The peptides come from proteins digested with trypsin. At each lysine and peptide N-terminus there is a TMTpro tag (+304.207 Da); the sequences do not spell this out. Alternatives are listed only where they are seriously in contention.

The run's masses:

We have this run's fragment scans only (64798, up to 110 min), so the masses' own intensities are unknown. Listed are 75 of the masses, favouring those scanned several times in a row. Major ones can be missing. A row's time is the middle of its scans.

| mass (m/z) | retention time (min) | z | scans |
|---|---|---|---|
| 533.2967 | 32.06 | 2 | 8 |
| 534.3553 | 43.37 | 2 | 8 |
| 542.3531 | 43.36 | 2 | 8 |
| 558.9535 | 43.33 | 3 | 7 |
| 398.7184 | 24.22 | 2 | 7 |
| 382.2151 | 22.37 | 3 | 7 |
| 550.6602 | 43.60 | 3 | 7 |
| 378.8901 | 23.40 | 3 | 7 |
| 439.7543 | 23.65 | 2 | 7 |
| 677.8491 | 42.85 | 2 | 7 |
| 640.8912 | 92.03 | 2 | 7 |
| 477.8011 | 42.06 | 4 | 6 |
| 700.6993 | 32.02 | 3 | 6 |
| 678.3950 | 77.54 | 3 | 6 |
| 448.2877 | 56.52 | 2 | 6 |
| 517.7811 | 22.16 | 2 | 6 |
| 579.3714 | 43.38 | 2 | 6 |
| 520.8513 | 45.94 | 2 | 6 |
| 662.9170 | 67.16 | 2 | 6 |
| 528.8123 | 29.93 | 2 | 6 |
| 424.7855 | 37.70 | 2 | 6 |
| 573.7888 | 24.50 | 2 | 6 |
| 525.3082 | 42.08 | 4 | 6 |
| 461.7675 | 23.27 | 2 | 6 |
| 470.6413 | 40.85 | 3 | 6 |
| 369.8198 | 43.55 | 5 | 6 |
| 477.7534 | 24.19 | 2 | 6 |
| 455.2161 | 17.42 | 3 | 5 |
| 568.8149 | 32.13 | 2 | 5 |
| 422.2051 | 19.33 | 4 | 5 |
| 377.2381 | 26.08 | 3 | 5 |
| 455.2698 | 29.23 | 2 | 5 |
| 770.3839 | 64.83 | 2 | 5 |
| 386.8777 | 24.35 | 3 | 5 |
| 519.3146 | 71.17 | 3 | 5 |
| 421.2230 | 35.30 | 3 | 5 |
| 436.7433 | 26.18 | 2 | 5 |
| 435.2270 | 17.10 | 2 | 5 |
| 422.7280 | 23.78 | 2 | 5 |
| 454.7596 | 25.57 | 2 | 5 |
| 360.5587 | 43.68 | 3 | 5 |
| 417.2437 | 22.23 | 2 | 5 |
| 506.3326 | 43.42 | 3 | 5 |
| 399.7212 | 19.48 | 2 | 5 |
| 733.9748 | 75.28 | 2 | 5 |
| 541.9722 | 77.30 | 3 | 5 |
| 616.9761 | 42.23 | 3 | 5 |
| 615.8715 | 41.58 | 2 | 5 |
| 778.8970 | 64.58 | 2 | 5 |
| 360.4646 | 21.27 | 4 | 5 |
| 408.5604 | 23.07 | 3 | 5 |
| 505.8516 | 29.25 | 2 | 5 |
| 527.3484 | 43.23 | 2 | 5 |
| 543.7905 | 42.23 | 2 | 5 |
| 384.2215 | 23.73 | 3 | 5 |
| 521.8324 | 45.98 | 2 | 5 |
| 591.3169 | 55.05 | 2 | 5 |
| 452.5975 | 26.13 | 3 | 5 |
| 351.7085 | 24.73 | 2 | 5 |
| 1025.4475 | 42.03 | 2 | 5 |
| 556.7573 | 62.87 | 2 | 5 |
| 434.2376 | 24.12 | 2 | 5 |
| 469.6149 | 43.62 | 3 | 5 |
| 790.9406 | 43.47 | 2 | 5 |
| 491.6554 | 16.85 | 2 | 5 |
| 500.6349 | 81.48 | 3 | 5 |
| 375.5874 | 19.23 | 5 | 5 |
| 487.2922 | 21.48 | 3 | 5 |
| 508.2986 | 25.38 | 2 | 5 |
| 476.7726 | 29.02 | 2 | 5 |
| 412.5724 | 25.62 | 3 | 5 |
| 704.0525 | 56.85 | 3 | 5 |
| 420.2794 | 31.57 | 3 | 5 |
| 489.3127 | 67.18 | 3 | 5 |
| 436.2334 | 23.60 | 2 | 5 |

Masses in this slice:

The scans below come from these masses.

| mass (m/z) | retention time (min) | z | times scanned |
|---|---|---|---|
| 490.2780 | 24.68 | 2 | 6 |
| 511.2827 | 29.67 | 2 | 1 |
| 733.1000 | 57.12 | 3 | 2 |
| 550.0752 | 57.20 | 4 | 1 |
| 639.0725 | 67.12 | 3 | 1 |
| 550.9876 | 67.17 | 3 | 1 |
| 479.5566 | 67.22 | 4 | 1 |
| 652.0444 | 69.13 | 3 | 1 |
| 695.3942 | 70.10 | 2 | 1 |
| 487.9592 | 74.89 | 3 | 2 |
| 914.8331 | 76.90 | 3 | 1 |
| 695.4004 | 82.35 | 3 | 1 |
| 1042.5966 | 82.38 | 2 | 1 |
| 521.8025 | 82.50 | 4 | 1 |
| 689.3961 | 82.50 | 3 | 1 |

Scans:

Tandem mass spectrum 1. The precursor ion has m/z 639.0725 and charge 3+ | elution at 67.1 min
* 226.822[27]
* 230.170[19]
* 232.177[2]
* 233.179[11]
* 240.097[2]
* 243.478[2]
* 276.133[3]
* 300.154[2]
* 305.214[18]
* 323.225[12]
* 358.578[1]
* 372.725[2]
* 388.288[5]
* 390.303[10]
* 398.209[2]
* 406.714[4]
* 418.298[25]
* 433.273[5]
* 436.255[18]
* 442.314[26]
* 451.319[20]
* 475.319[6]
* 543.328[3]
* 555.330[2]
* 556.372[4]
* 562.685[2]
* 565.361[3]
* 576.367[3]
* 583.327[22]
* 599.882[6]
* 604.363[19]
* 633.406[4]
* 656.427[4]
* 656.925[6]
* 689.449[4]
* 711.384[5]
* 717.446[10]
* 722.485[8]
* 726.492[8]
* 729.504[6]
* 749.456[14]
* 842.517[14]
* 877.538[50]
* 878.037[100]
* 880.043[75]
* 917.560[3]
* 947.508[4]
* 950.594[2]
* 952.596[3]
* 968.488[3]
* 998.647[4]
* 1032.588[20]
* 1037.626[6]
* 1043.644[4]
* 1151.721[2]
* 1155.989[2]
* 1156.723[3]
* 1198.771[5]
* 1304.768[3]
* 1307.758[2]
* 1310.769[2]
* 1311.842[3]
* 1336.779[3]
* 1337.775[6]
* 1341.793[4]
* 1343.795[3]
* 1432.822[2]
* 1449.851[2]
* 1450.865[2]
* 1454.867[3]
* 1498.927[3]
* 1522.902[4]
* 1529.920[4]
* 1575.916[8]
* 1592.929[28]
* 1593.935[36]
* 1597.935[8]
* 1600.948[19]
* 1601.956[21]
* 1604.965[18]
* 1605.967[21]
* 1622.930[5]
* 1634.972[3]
Likeliest peptide: LGEISLDKK
How sure: very strong
Also possible: -
Annotated peaks:
- y1, 451.319
- y2²⁺, 442.314
- y3, 998.647
- y4²⁺, 556.372
- y5, 1198.771
- y5²⁺, 599.882
- y6, 1311.842
- y6²⁺, 656.427
- y8²⁺, 749.456
- b1, 418.298
- b2, 475.319
- b3, 604.363
- b4, 717.446
- b6, 917.560
- b7, 1032.588
- a1, 390.303
- a3, 576.367
- a4, 689.449
- int. GEI, 300.154
- intact tag, 305.214
- y6²⁺+i, 656.925

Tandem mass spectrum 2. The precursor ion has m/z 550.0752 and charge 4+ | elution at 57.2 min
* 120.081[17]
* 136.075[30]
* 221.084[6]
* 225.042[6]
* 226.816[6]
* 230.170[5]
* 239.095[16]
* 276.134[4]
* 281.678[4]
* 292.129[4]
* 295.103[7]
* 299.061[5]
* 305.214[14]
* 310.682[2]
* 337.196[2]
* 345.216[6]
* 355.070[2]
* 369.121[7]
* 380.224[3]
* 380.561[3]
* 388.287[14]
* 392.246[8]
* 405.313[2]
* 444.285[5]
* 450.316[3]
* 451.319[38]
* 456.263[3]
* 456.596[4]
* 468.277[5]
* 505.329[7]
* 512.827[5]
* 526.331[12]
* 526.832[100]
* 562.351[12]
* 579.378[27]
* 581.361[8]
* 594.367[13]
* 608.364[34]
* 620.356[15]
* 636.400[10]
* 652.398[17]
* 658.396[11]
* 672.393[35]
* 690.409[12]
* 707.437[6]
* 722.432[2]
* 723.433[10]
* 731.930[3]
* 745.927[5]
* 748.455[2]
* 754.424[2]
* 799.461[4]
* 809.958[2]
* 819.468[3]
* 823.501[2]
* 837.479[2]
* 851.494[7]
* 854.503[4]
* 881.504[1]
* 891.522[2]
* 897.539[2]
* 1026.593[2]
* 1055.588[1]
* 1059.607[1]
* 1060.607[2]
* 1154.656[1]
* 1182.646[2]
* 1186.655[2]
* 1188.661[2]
Likeliest peptide: SIDKYQFQQK
How sure: very strong
Also possible: -
Annotated peaks:
- y1, 451.319
- y2, 579.378
- y3, 707.437
- y4, 854.503
- b1, 392.246
- b2, 505.329
- b3, 620.356
- b4²⁺, 526.832
- b5²⁺, 608.364
- b6²⁺, 672.393
- b7²⁺, 745.927
- b8²⁺, 809.958
- y2-NH3, 562.351
- y2-NH3²⁺, 281.678
- y3-NH3, 690.409
- y4-NH3, 837.479
- int. QF, 276.134
- int. YQ, 292.129
- imm F, 120.081
- imm Y, 136.075
- intact tag, 305.214

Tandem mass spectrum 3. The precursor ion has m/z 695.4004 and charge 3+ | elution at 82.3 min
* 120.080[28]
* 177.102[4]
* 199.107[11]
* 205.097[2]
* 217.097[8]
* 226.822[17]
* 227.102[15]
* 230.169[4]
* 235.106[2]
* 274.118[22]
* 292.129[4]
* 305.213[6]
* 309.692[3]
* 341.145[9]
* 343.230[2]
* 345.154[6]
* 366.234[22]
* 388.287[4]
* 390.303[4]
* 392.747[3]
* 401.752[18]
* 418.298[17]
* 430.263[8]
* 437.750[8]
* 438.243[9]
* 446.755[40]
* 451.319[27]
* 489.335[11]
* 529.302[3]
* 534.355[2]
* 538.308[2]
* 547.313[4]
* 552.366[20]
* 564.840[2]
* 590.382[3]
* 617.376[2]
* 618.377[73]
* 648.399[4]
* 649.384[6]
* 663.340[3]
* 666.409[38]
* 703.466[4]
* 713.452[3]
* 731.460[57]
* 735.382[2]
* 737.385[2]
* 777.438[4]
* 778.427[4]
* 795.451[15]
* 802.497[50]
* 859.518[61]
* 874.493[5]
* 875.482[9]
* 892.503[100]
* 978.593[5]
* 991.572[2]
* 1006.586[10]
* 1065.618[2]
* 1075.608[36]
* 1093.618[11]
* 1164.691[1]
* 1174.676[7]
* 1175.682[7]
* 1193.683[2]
Likeliest peptide: IAELAGFSVPENTK
How sure: very strong
Also possible: -
Annotated peaks:
- y1, 451.319
- y2, 552.366
- y3, 666.409
- y4, 795.451
- y5, 892.503
- y5²⁺, 446.755
- y6, 991.572
- b1, 418.298
- b2, 489.335
- b3, 618.377
- b4, 731.460
- b5, 802.497
- b6, 859.518
- b7, 1006.586
- b8, 1093.618
- y2-H2O, 534.355
- y3-H2O, 648.399
- y3-NH3, 649.384
- y4-H2O, 777.438
- y4-NH3, 778.427
- y5-H2O, 874.493
- y5-NH3, 875.482
- y5-H2O²⁺, 437.750
- y5-NH3²⁺, 438.243
- b4-H2O, 713.452
- b8-H2O, 1075.608
- b9-H2O, 1174.676
- a1, 390.303
- a3, 590.382
- a4, 703.466
- a7, 978.593
- a8, 1065.618
- int. GF-CO, 177.102
- int. PE-CO, 199.107
- int. GF, 205.097
- int. FS-H2O, 217.097
- int. PE, 227.102
- int. FS, 235.106
- int. GFS-H2O, 274.118
- int. GFS, 292.129
- int. PEN, 341.145
- imm F, 120.080
- intact tag, 305.213
- b9-H2O+i, 1175.682

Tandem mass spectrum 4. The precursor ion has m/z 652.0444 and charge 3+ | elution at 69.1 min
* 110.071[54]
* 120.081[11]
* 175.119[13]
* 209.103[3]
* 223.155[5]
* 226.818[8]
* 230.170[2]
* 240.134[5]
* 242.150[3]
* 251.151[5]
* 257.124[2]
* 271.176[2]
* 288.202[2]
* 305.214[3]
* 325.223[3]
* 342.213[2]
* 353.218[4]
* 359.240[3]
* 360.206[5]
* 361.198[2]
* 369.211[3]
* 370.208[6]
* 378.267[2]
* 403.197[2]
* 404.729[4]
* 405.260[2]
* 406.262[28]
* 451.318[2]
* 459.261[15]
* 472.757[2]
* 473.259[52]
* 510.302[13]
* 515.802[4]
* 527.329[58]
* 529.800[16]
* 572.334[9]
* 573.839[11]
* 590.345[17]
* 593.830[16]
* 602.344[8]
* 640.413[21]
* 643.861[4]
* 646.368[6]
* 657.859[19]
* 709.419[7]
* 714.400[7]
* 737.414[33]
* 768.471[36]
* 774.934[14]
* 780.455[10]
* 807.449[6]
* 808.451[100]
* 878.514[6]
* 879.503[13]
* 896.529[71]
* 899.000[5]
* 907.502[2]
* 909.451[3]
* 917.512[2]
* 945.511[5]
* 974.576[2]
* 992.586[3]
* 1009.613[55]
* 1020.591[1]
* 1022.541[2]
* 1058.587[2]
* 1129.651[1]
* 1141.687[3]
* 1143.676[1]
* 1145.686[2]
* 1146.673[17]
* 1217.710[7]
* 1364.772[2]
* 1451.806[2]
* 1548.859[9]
Likeliest peptide: TPSFAHLQQIPAAIR
How sure: very strong
Also possible: -
Annotated peaks:
- y1, 175.119
- y2, 288.202
- y3, 359.240
- y5, 527.329
- y6, 640.413
- y7, 768.471
- y8, 896.529
- y9, 1009.613
- y10, 1146.673
- y10²⁺, 573.839
- y11, 1217.710
- y12, 1364.772
- y13, 1451.806
- y14, 1548.859
- y14²⁺, 774.934
- b1, 406.262
- b3, 590.345
- b4, 737.414
- b5, 808.451
- b6, 945.511
- b6²⁺, 473.259
- b7, 1058.587
- b7²⁺, 529.800
- b8²⁺, 593.830
- b9²⁺, 657.859
- b10²⁺, 714.400
- y2-NH3, 271.176
- y3-NH3, 342.213
- y5-NH3, 510.302
- y8-NH3, 879.503
- y9-NH3, 992.586
- y10-NH3, 1129.651
- b3-H2O, 572.334
- a1, 378.267
- a4, 709.419
- a5, 780.455
- a6, 917.512
- precursor-NH3³⁺, 646.368
- int. AH, 209.103
- int. HL-CO, 223.155
- int. PAA, 240.134
- int. LQ, 242.150
- int. HL, 251.151
- int. QQ, 257.124
- int. IPAA, 353.218
- int. LQQ, 370.208
- int. PSFA, 403.197
- imm H, 110.071
- imm F, 120.081
- intact tag, 305.214

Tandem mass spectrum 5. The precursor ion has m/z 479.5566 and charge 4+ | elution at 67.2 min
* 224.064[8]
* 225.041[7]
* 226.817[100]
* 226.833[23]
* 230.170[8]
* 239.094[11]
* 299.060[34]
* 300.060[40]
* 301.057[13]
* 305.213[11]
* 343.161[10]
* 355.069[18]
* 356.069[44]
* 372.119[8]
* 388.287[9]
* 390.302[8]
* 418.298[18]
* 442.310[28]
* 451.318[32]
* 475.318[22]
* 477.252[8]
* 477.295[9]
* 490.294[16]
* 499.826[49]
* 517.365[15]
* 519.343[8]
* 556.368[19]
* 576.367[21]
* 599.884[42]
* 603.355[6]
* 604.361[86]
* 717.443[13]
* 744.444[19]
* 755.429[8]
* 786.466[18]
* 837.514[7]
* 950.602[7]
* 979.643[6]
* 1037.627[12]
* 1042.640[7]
The same neutral mass as scan 1, in a different charge state and at about the same time. Shared peaks include that scan's b1, b2, b3, b4, y1, y2²⁺, y4²⁺ and y5²⁺.
Likeliest peptide: LGEISLDKK
How sure: very strong
Also possible: -
Annotated peaks:
- y1, 451.318
- y2²⁺, 442.310
- y3²⁺, 499.826
- y4²⁺, 556.368
- y5²⁺, 599.884
- b1, 418.298
- b2, 475.318
- b3, 604.361
- b4, 717.443
- b5-H2O, 786.466
- a1, 390.302
- a3, 576.367
- intact tag, 305.213

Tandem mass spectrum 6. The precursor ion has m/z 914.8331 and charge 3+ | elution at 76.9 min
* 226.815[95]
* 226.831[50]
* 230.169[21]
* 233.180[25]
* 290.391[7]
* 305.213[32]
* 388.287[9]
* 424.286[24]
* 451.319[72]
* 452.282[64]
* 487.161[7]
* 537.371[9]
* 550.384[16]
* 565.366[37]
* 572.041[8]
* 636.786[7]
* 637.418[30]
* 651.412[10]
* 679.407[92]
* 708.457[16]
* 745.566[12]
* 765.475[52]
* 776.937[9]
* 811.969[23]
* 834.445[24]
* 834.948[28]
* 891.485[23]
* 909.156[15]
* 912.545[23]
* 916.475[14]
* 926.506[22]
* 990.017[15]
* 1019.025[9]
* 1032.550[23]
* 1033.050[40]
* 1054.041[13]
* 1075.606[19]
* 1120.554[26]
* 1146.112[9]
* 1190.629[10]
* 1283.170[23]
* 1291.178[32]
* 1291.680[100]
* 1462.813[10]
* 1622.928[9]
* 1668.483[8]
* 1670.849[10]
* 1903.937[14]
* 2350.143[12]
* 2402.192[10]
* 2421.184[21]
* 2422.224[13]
Likeliest peptide: FLNPDNDKDYFGASVK
How sure: very strong
Also possible: -
Annotated peaks:
- y1, 451.319
- y2, 550.384
- y3, 637.418
- y4, 708.457
- y5, 765.475
- y6, 912.545
- y7, 1075.606
- y8, 1190.629
- y9, 1622.928
- y9²⁺, 811.969
- y11²⁺, 926.506
- y13²⁺, 1032.550
- y15²⁺, 1146.112
- b1, 452.282
- b2, 565.366
- b3, 679.407
- b5, 891.485
- b7, 1120.554
- b8²⁺, 776.937
- b9²⁺, 834.445
- a1, 424.286
- a2, 537.371
- a3, 651.412
- precursor-NH3³⁺, 909.156
- intact tag, 305.213
- b9²⁺+i, 834.948
- y13²⁺+i, 1033.050

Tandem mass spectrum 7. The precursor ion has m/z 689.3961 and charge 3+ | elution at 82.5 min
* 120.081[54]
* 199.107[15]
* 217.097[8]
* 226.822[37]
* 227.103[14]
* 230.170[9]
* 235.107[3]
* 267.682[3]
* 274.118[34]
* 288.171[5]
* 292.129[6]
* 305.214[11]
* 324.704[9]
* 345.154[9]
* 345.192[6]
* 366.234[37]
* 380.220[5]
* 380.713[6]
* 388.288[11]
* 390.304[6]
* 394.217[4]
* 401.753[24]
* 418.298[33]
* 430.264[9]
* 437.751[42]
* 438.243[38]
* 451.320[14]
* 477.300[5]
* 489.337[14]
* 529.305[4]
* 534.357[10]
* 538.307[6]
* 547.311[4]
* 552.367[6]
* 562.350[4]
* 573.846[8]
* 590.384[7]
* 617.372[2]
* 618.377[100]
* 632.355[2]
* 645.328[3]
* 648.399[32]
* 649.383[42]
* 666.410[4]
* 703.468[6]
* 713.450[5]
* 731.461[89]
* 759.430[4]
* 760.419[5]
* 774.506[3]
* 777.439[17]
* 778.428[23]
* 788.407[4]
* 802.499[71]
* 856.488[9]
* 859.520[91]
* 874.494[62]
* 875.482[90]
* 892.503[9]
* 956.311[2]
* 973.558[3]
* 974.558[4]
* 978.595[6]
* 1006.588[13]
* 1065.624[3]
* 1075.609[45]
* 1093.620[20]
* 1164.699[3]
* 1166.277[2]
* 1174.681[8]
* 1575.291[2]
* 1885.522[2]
Likeliest peptide: unidentified

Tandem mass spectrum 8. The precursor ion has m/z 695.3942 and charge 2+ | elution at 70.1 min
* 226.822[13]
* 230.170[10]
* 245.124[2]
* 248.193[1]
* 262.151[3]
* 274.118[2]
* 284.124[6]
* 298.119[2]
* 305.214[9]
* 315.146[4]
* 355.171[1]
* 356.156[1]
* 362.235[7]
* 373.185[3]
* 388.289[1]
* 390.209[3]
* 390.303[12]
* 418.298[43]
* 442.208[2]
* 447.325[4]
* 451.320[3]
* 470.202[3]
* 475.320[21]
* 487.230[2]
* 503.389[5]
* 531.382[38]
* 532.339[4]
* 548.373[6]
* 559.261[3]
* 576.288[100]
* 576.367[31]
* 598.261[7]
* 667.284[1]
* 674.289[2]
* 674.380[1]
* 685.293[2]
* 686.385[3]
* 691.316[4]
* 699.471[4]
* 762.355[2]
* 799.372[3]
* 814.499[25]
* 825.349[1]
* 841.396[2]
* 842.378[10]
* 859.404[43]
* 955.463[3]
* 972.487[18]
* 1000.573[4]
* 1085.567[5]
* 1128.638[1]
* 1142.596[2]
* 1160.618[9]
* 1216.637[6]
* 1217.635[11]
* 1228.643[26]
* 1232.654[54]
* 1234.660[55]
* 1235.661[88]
Likeliest peptide: LIPADWQSR
How sure: very strong
Also possible: -
Annotated peaks:
- y2, 262.151
- y3, 390.209
- y4, 576.288
- y5, 691.316
- y6, 762.355
- y7, 859.404
- y8, 972.487
- b1, 418.298
- b2, 531.382
- b4, 699.471
- b5, 814.499
- b6, 1000.573
- b7, 1128.638
- y2-NH3, 245.124
- y3-NH3, 373.185
- y4-NH3, 559.261
- y5-NH3, 674.289
- y7-H2O, 841.396
- y7-NH3, 842.378
- y8-NH3, 955.463
- a1, 390.303
- a2, 503.389
- precursor-H2O²⁺, 686.385
- int. PAD, 284.124
- int. WQ, 315.146
- int. PADW, 470.202
- int. PADWQ, 598.261
- int. PADWQS, 685.293
- intact tag, 305.214

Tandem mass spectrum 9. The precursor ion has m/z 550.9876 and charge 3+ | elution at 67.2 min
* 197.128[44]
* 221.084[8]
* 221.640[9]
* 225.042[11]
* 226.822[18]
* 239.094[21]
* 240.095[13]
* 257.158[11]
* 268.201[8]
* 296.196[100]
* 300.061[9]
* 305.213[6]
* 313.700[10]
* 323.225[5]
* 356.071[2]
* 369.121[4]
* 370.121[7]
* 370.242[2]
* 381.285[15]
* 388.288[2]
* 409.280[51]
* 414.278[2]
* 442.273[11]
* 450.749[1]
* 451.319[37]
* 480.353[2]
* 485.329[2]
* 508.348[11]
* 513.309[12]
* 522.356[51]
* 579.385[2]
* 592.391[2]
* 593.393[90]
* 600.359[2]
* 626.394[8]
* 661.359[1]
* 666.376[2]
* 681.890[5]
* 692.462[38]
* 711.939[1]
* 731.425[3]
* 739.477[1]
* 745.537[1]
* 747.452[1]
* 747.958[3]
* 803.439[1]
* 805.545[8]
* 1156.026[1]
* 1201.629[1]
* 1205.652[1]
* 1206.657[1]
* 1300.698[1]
Likeliest peptide: METRSIIARPVA as its M+3 isotope
How sure: weak
Also possible: -
Annotated peaks:
- y4, 442.273
- y4²⁺, 221.640
- y5, 513.309
- y5²⁺, 257.158
- y6, 626.394
- y6²⁺, 313.700
- y7, 739.477
- y7²⁺, 370.242
- b9²⁺, 681.890
- intact tag, 305.213

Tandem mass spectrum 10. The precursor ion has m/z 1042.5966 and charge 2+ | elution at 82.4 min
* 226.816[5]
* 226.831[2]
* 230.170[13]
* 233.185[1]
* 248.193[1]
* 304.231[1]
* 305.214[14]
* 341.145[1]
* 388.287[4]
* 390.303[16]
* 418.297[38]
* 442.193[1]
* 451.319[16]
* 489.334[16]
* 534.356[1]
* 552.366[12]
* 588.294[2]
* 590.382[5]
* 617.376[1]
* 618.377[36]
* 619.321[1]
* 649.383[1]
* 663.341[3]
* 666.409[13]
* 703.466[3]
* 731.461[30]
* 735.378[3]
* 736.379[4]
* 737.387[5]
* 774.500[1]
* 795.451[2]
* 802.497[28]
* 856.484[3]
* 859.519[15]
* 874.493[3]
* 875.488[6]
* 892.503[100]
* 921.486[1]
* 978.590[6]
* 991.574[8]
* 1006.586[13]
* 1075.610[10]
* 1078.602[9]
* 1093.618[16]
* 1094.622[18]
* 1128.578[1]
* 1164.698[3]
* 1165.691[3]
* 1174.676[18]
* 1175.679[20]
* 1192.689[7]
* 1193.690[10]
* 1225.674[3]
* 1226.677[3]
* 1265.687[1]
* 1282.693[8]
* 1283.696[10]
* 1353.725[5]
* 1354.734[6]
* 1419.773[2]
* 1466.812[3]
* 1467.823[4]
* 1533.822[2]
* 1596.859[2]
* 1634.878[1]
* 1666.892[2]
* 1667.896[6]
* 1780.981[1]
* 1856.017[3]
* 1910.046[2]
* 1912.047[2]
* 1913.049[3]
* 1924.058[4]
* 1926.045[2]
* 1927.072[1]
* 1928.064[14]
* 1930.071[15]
Same neutral mass as scan 3, in a different charge state and at about the same time. Shared peaks include that scan's b7, b8, y1, y2, y3, y4, y5 and y6.
Likeliest peptide: IAELAGFSVPENTK
How sure: very strong
Also possible: -
Annotated peaks:
- y1, 451.319
- y2, 552.366
- y3, 666.409
- y4, 795.451
- y5, 892.503
- y6, 991.574
- y7, 1078.602
- y8, 1225.674
- y9, 1282.693
- y10, 1353.725
- y11, 1466.812
- y13, 1666.892
- b1, 418.297
- b2, 489.334
- b3, 618.377
- b4, 731.461
- b5, 802.497
- b6, 859.519
- b7, 1006.586
- b8, 1093.618
- b9, 1192.689
- y2-H2O, 534.356
- y3-NH3, 649.383
- y5-H2O, 874.493
- b8-H2O, 1075.610
- b9-H2O, 1174.676
- a1, 390.303
- a3, 590.382
- a4, 703.466
- a5, 774.500
- a7, 978.590
- a9, 1164.698
- int. PEN, 341.145
- int. PENT, 442.193
- intact tag, 305.214
- b8+i, 1094.622
- b9-H2O+i, 1175.679
- b9+i, 1193.690
- y8+i, 1226.677
- y9+i, 1283.696
- y10+i, 1354.734
- y11+i, 1467.823

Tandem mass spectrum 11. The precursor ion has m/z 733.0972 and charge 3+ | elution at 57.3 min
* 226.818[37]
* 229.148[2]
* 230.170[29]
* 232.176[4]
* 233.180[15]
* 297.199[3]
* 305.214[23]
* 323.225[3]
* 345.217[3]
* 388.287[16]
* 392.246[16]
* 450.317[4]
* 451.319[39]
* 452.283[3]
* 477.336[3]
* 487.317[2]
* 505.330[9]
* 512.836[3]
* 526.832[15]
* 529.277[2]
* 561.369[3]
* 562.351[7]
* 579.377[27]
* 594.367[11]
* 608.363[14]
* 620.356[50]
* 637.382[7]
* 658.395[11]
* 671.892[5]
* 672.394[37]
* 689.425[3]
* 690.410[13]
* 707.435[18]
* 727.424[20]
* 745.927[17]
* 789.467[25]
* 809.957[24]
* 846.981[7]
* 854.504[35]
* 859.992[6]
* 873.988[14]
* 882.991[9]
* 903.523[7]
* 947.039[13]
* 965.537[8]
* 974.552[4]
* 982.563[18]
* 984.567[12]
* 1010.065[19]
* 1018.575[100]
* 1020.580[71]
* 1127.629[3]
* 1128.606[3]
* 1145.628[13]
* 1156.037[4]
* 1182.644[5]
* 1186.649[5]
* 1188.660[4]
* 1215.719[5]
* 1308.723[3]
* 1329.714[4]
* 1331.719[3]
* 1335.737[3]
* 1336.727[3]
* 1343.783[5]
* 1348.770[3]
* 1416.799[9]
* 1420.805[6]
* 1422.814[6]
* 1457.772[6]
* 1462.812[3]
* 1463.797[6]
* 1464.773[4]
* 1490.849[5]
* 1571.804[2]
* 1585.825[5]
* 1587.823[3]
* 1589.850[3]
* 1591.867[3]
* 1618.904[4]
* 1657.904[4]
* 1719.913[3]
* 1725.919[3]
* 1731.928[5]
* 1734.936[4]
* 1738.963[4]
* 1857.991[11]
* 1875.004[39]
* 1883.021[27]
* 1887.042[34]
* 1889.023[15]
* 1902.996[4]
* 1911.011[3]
Same neutral mass as scan 2, in a different charge state and at about the same time. Recurring here: that scan's b5²⁺, b6²⁺, b7²⁺, b8²⁺, y1, y2, y3 and y4.
Likeliest peptide: SIDKYQFQQK
How sure: very strong
Also possible: -
Annotated peaks:
- y1, 451.319
- y2, 579.377
- y3, 707.435
- y4, 854.504
- y5, 982.563
- y6, 1145.628
- y7²⁺, 789.467
- y8²⁺, 846.981
- y9²⁺, 903.523
- b1, 392.246
- b2, 505.330
- b3, 620.356
- b4²⁺, 526.832
- b5, 1215.719
- b5²⁺, 608.363
- b6, 1343.783
- b6²⁺, 672.394
- b7, 1490.849
- b7²⁺, 745.927
- b8, 1618.904
- b8²⁺, 809.957
- b9²⁺, 873.988
- y2-H2O, 561.369
- y2-NH3, 562.351
- y3-H2O, 689.425
- y3-NH3, 690.410
- y5-NH3, 965.537
- y6-NH3, 1128.606
- b2-H2O, 487.317
- a2, 477.336
- precursor-NH3³⁺, 727.424
- intact tag, 305.214

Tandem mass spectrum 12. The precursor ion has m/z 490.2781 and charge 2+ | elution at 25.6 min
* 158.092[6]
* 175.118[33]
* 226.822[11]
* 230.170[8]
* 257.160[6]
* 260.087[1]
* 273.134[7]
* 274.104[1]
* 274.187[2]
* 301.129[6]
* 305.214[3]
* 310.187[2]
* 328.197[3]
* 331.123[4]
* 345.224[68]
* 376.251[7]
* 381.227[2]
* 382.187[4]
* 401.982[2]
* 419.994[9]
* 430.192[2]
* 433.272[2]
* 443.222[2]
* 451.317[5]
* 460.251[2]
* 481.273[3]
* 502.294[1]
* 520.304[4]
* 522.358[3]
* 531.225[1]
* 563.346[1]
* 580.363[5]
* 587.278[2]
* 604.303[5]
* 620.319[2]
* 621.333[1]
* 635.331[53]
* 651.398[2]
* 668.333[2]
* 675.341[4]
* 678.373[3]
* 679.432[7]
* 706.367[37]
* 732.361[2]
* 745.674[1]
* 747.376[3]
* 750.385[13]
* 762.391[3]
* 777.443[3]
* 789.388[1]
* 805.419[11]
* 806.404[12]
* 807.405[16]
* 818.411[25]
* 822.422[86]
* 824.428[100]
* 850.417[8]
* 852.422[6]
Likeliest peptide: AGSDAVR
How sure: very strong
Also possible: -
Annotated peaks:
- y1, 175.118
- y2, 274.187
- y3, 345.224
- y4, 460.251
- y6, 604.303
- b1, 376.251
- b2, 433.272
- b3, 520.304
- b4, 635.331
- b5, 706.367
- y1-NH3, 158.092
- y2-NH3, 257.160
- y3-NH3, 328.197
- y4-NH3, 443.222
- y6-NH3, 587.278
- b3-H2O, 502.294
- a5, 678.373
- precursor-H2O²⁺, 481.273
- int. GSD, 260.087
- int. SDA, 274.104
- int. GSDA, 331.123
- intact tag, 305.214

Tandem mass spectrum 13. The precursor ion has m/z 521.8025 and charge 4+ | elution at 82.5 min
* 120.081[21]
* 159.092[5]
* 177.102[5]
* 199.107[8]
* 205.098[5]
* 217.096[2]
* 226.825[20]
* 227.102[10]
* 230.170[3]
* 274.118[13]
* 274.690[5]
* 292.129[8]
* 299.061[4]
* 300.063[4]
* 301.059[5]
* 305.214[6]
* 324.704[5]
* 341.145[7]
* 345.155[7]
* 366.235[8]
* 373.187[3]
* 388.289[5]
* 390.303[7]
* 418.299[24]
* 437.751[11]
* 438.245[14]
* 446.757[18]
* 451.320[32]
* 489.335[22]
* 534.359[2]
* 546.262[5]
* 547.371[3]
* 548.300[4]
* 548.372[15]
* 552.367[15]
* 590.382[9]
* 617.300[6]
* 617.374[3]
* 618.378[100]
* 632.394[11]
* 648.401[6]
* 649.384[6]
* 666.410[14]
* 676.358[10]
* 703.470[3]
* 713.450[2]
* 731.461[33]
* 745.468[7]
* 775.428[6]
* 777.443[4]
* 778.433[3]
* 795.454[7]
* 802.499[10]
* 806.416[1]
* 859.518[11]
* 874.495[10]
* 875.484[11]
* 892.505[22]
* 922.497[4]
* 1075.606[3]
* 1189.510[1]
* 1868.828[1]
The same neutral mass as scan 3, at another charge and at about the same time. Shared peaks include that scan's b5, b6, y1, y2, y3, y4, y5 and y5²⁺.
Likeliest peptide: IAELAGFSVPENTK
How sure: very strong
Also possible: -
Annotated peaks:
- y1, 451.320
- y2, 552.367
- y3, 666.410
- y4, 795.454
- y5, 892.505
- y5²⁺, 446.757
- b1, 418.299
- b2, 489.335
- b3, 618.378
- b4, 731.461
- b5, 802.499
- b6, 859.518
- y2-H2O, 534.359
- y3-H2O, 648.401
- y3-NH3, 649.384
- y3-H2O²⁺, 324.704
- y4-H2O, 777.443
- y4-NH3, 778.433
- y5-H2O, 874.495
- y5-NH3, 875.484
- y5-H2O²⁺, 437.751
- y5-NH3²⁺, 438.245
- b4-H2O, 713.450
- b8-H2O, 1075.606
- a1, 390.303
- a3, 590.382
- a4, 703.470
- int. GF-CO, 177.102
- int. PE-CO, 199.107
- int. GF, 205.098
- int. PE, 227.102
- int. GFS-H2O, 274.118
- int. GFS, 292.129
- int. PEN, 341.145
- imm F, 120.081
- intact tag, 305.214

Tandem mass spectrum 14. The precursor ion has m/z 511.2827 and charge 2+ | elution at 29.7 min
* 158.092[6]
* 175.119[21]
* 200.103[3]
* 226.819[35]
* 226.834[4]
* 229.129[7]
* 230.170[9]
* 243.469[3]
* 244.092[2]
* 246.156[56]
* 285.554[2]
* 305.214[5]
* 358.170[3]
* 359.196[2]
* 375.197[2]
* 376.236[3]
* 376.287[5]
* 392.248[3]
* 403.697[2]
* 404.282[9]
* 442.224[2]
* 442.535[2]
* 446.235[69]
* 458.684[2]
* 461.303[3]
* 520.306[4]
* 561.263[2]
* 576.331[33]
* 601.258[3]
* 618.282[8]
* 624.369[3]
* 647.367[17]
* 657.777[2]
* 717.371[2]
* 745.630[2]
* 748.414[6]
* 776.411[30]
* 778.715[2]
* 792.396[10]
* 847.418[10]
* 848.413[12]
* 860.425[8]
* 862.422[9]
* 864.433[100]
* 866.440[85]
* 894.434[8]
Likeliest peptide: VGDAEAR
How sure: very strong
Also possible: -
Annotated peaks:
- y1, 175.119
- y2, 246.156
- y3, 375.197
- y4, 446.235
- y5, 561.263
- y6, 618.282
- b1, 404.282
- b2, 461.303
- b3, 576.331
- b4, 647.367
- b5, 776.411
- y1-NH3, 158.092
- y2-NH3, 229.129
- y3-NH3, 358.170
- y6-NH3, 601.258
- a1, 376.287
- a5, 748.414
- int. GDA, 244.092
- intact tag, 305.214

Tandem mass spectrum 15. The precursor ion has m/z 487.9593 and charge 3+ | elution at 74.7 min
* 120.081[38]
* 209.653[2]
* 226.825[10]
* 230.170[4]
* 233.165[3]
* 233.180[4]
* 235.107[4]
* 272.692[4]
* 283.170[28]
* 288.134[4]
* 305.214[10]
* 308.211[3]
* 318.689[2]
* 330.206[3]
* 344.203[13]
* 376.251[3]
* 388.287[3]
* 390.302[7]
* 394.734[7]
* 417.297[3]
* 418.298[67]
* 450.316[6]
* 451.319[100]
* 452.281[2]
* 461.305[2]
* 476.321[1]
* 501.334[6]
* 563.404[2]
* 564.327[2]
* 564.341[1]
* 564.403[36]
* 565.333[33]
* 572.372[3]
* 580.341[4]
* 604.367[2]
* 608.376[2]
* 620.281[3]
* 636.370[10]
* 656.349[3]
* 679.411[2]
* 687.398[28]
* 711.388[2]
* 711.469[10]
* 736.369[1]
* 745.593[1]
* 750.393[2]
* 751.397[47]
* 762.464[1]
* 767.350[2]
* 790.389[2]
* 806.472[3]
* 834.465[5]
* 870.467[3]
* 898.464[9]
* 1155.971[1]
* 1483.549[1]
Likeliest peptide: LM(+15.99)ADFLK
How sure: very strong
Also possible: -
Annotated peaks:
- y1, 451.319
- y2, 564.403
- y3, 711.469
- b1, 418.298
- b2, 565.333
- b3, 636.370
- b4, 751.397
- b5, 898.464
- b2-CH4SO, 501.334
- b3-CH4SO, 572.372
- b4-CH4SO, 687.398
- b5-CH4SO, 834.465
- a1, 390.302
- a3, 608.376
- a5, 870.467
- imm F, 120.081
- intact tag, 305.214

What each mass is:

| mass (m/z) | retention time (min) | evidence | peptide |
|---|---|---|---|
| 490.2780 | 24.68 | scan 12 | AGSDAVR |
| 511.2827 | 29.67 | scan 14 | VGDAEAR |
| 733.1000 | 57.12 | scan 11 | SIDKYQFQQK |
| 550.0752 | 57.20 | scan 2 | SIDKYQFQQK |
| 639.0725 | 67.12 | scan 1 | LGEISLDKK |
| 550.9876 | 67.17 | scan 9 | METRSIIARPVA as its M+3 isotope (only a guess) |
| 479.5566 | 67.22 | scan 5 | LGEISLDKK |
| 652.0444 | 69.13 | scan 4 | TPSFAHLQQIPAAIR |
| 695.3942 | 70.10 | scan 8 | LIPADWQSR |
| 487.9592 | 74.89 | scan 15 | LM(+15.99)ADFLK |
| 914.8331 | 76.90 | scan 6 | FLNPDNDKDYFGASVK |
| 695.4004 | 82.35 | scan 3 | IAELAGFSVPENTK |
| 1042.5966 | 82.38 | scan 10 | IAELAGFSVPENTK |
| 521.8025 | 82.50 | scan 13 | IAELAGFSVPENTK |
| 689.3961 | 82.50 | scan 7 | unknown |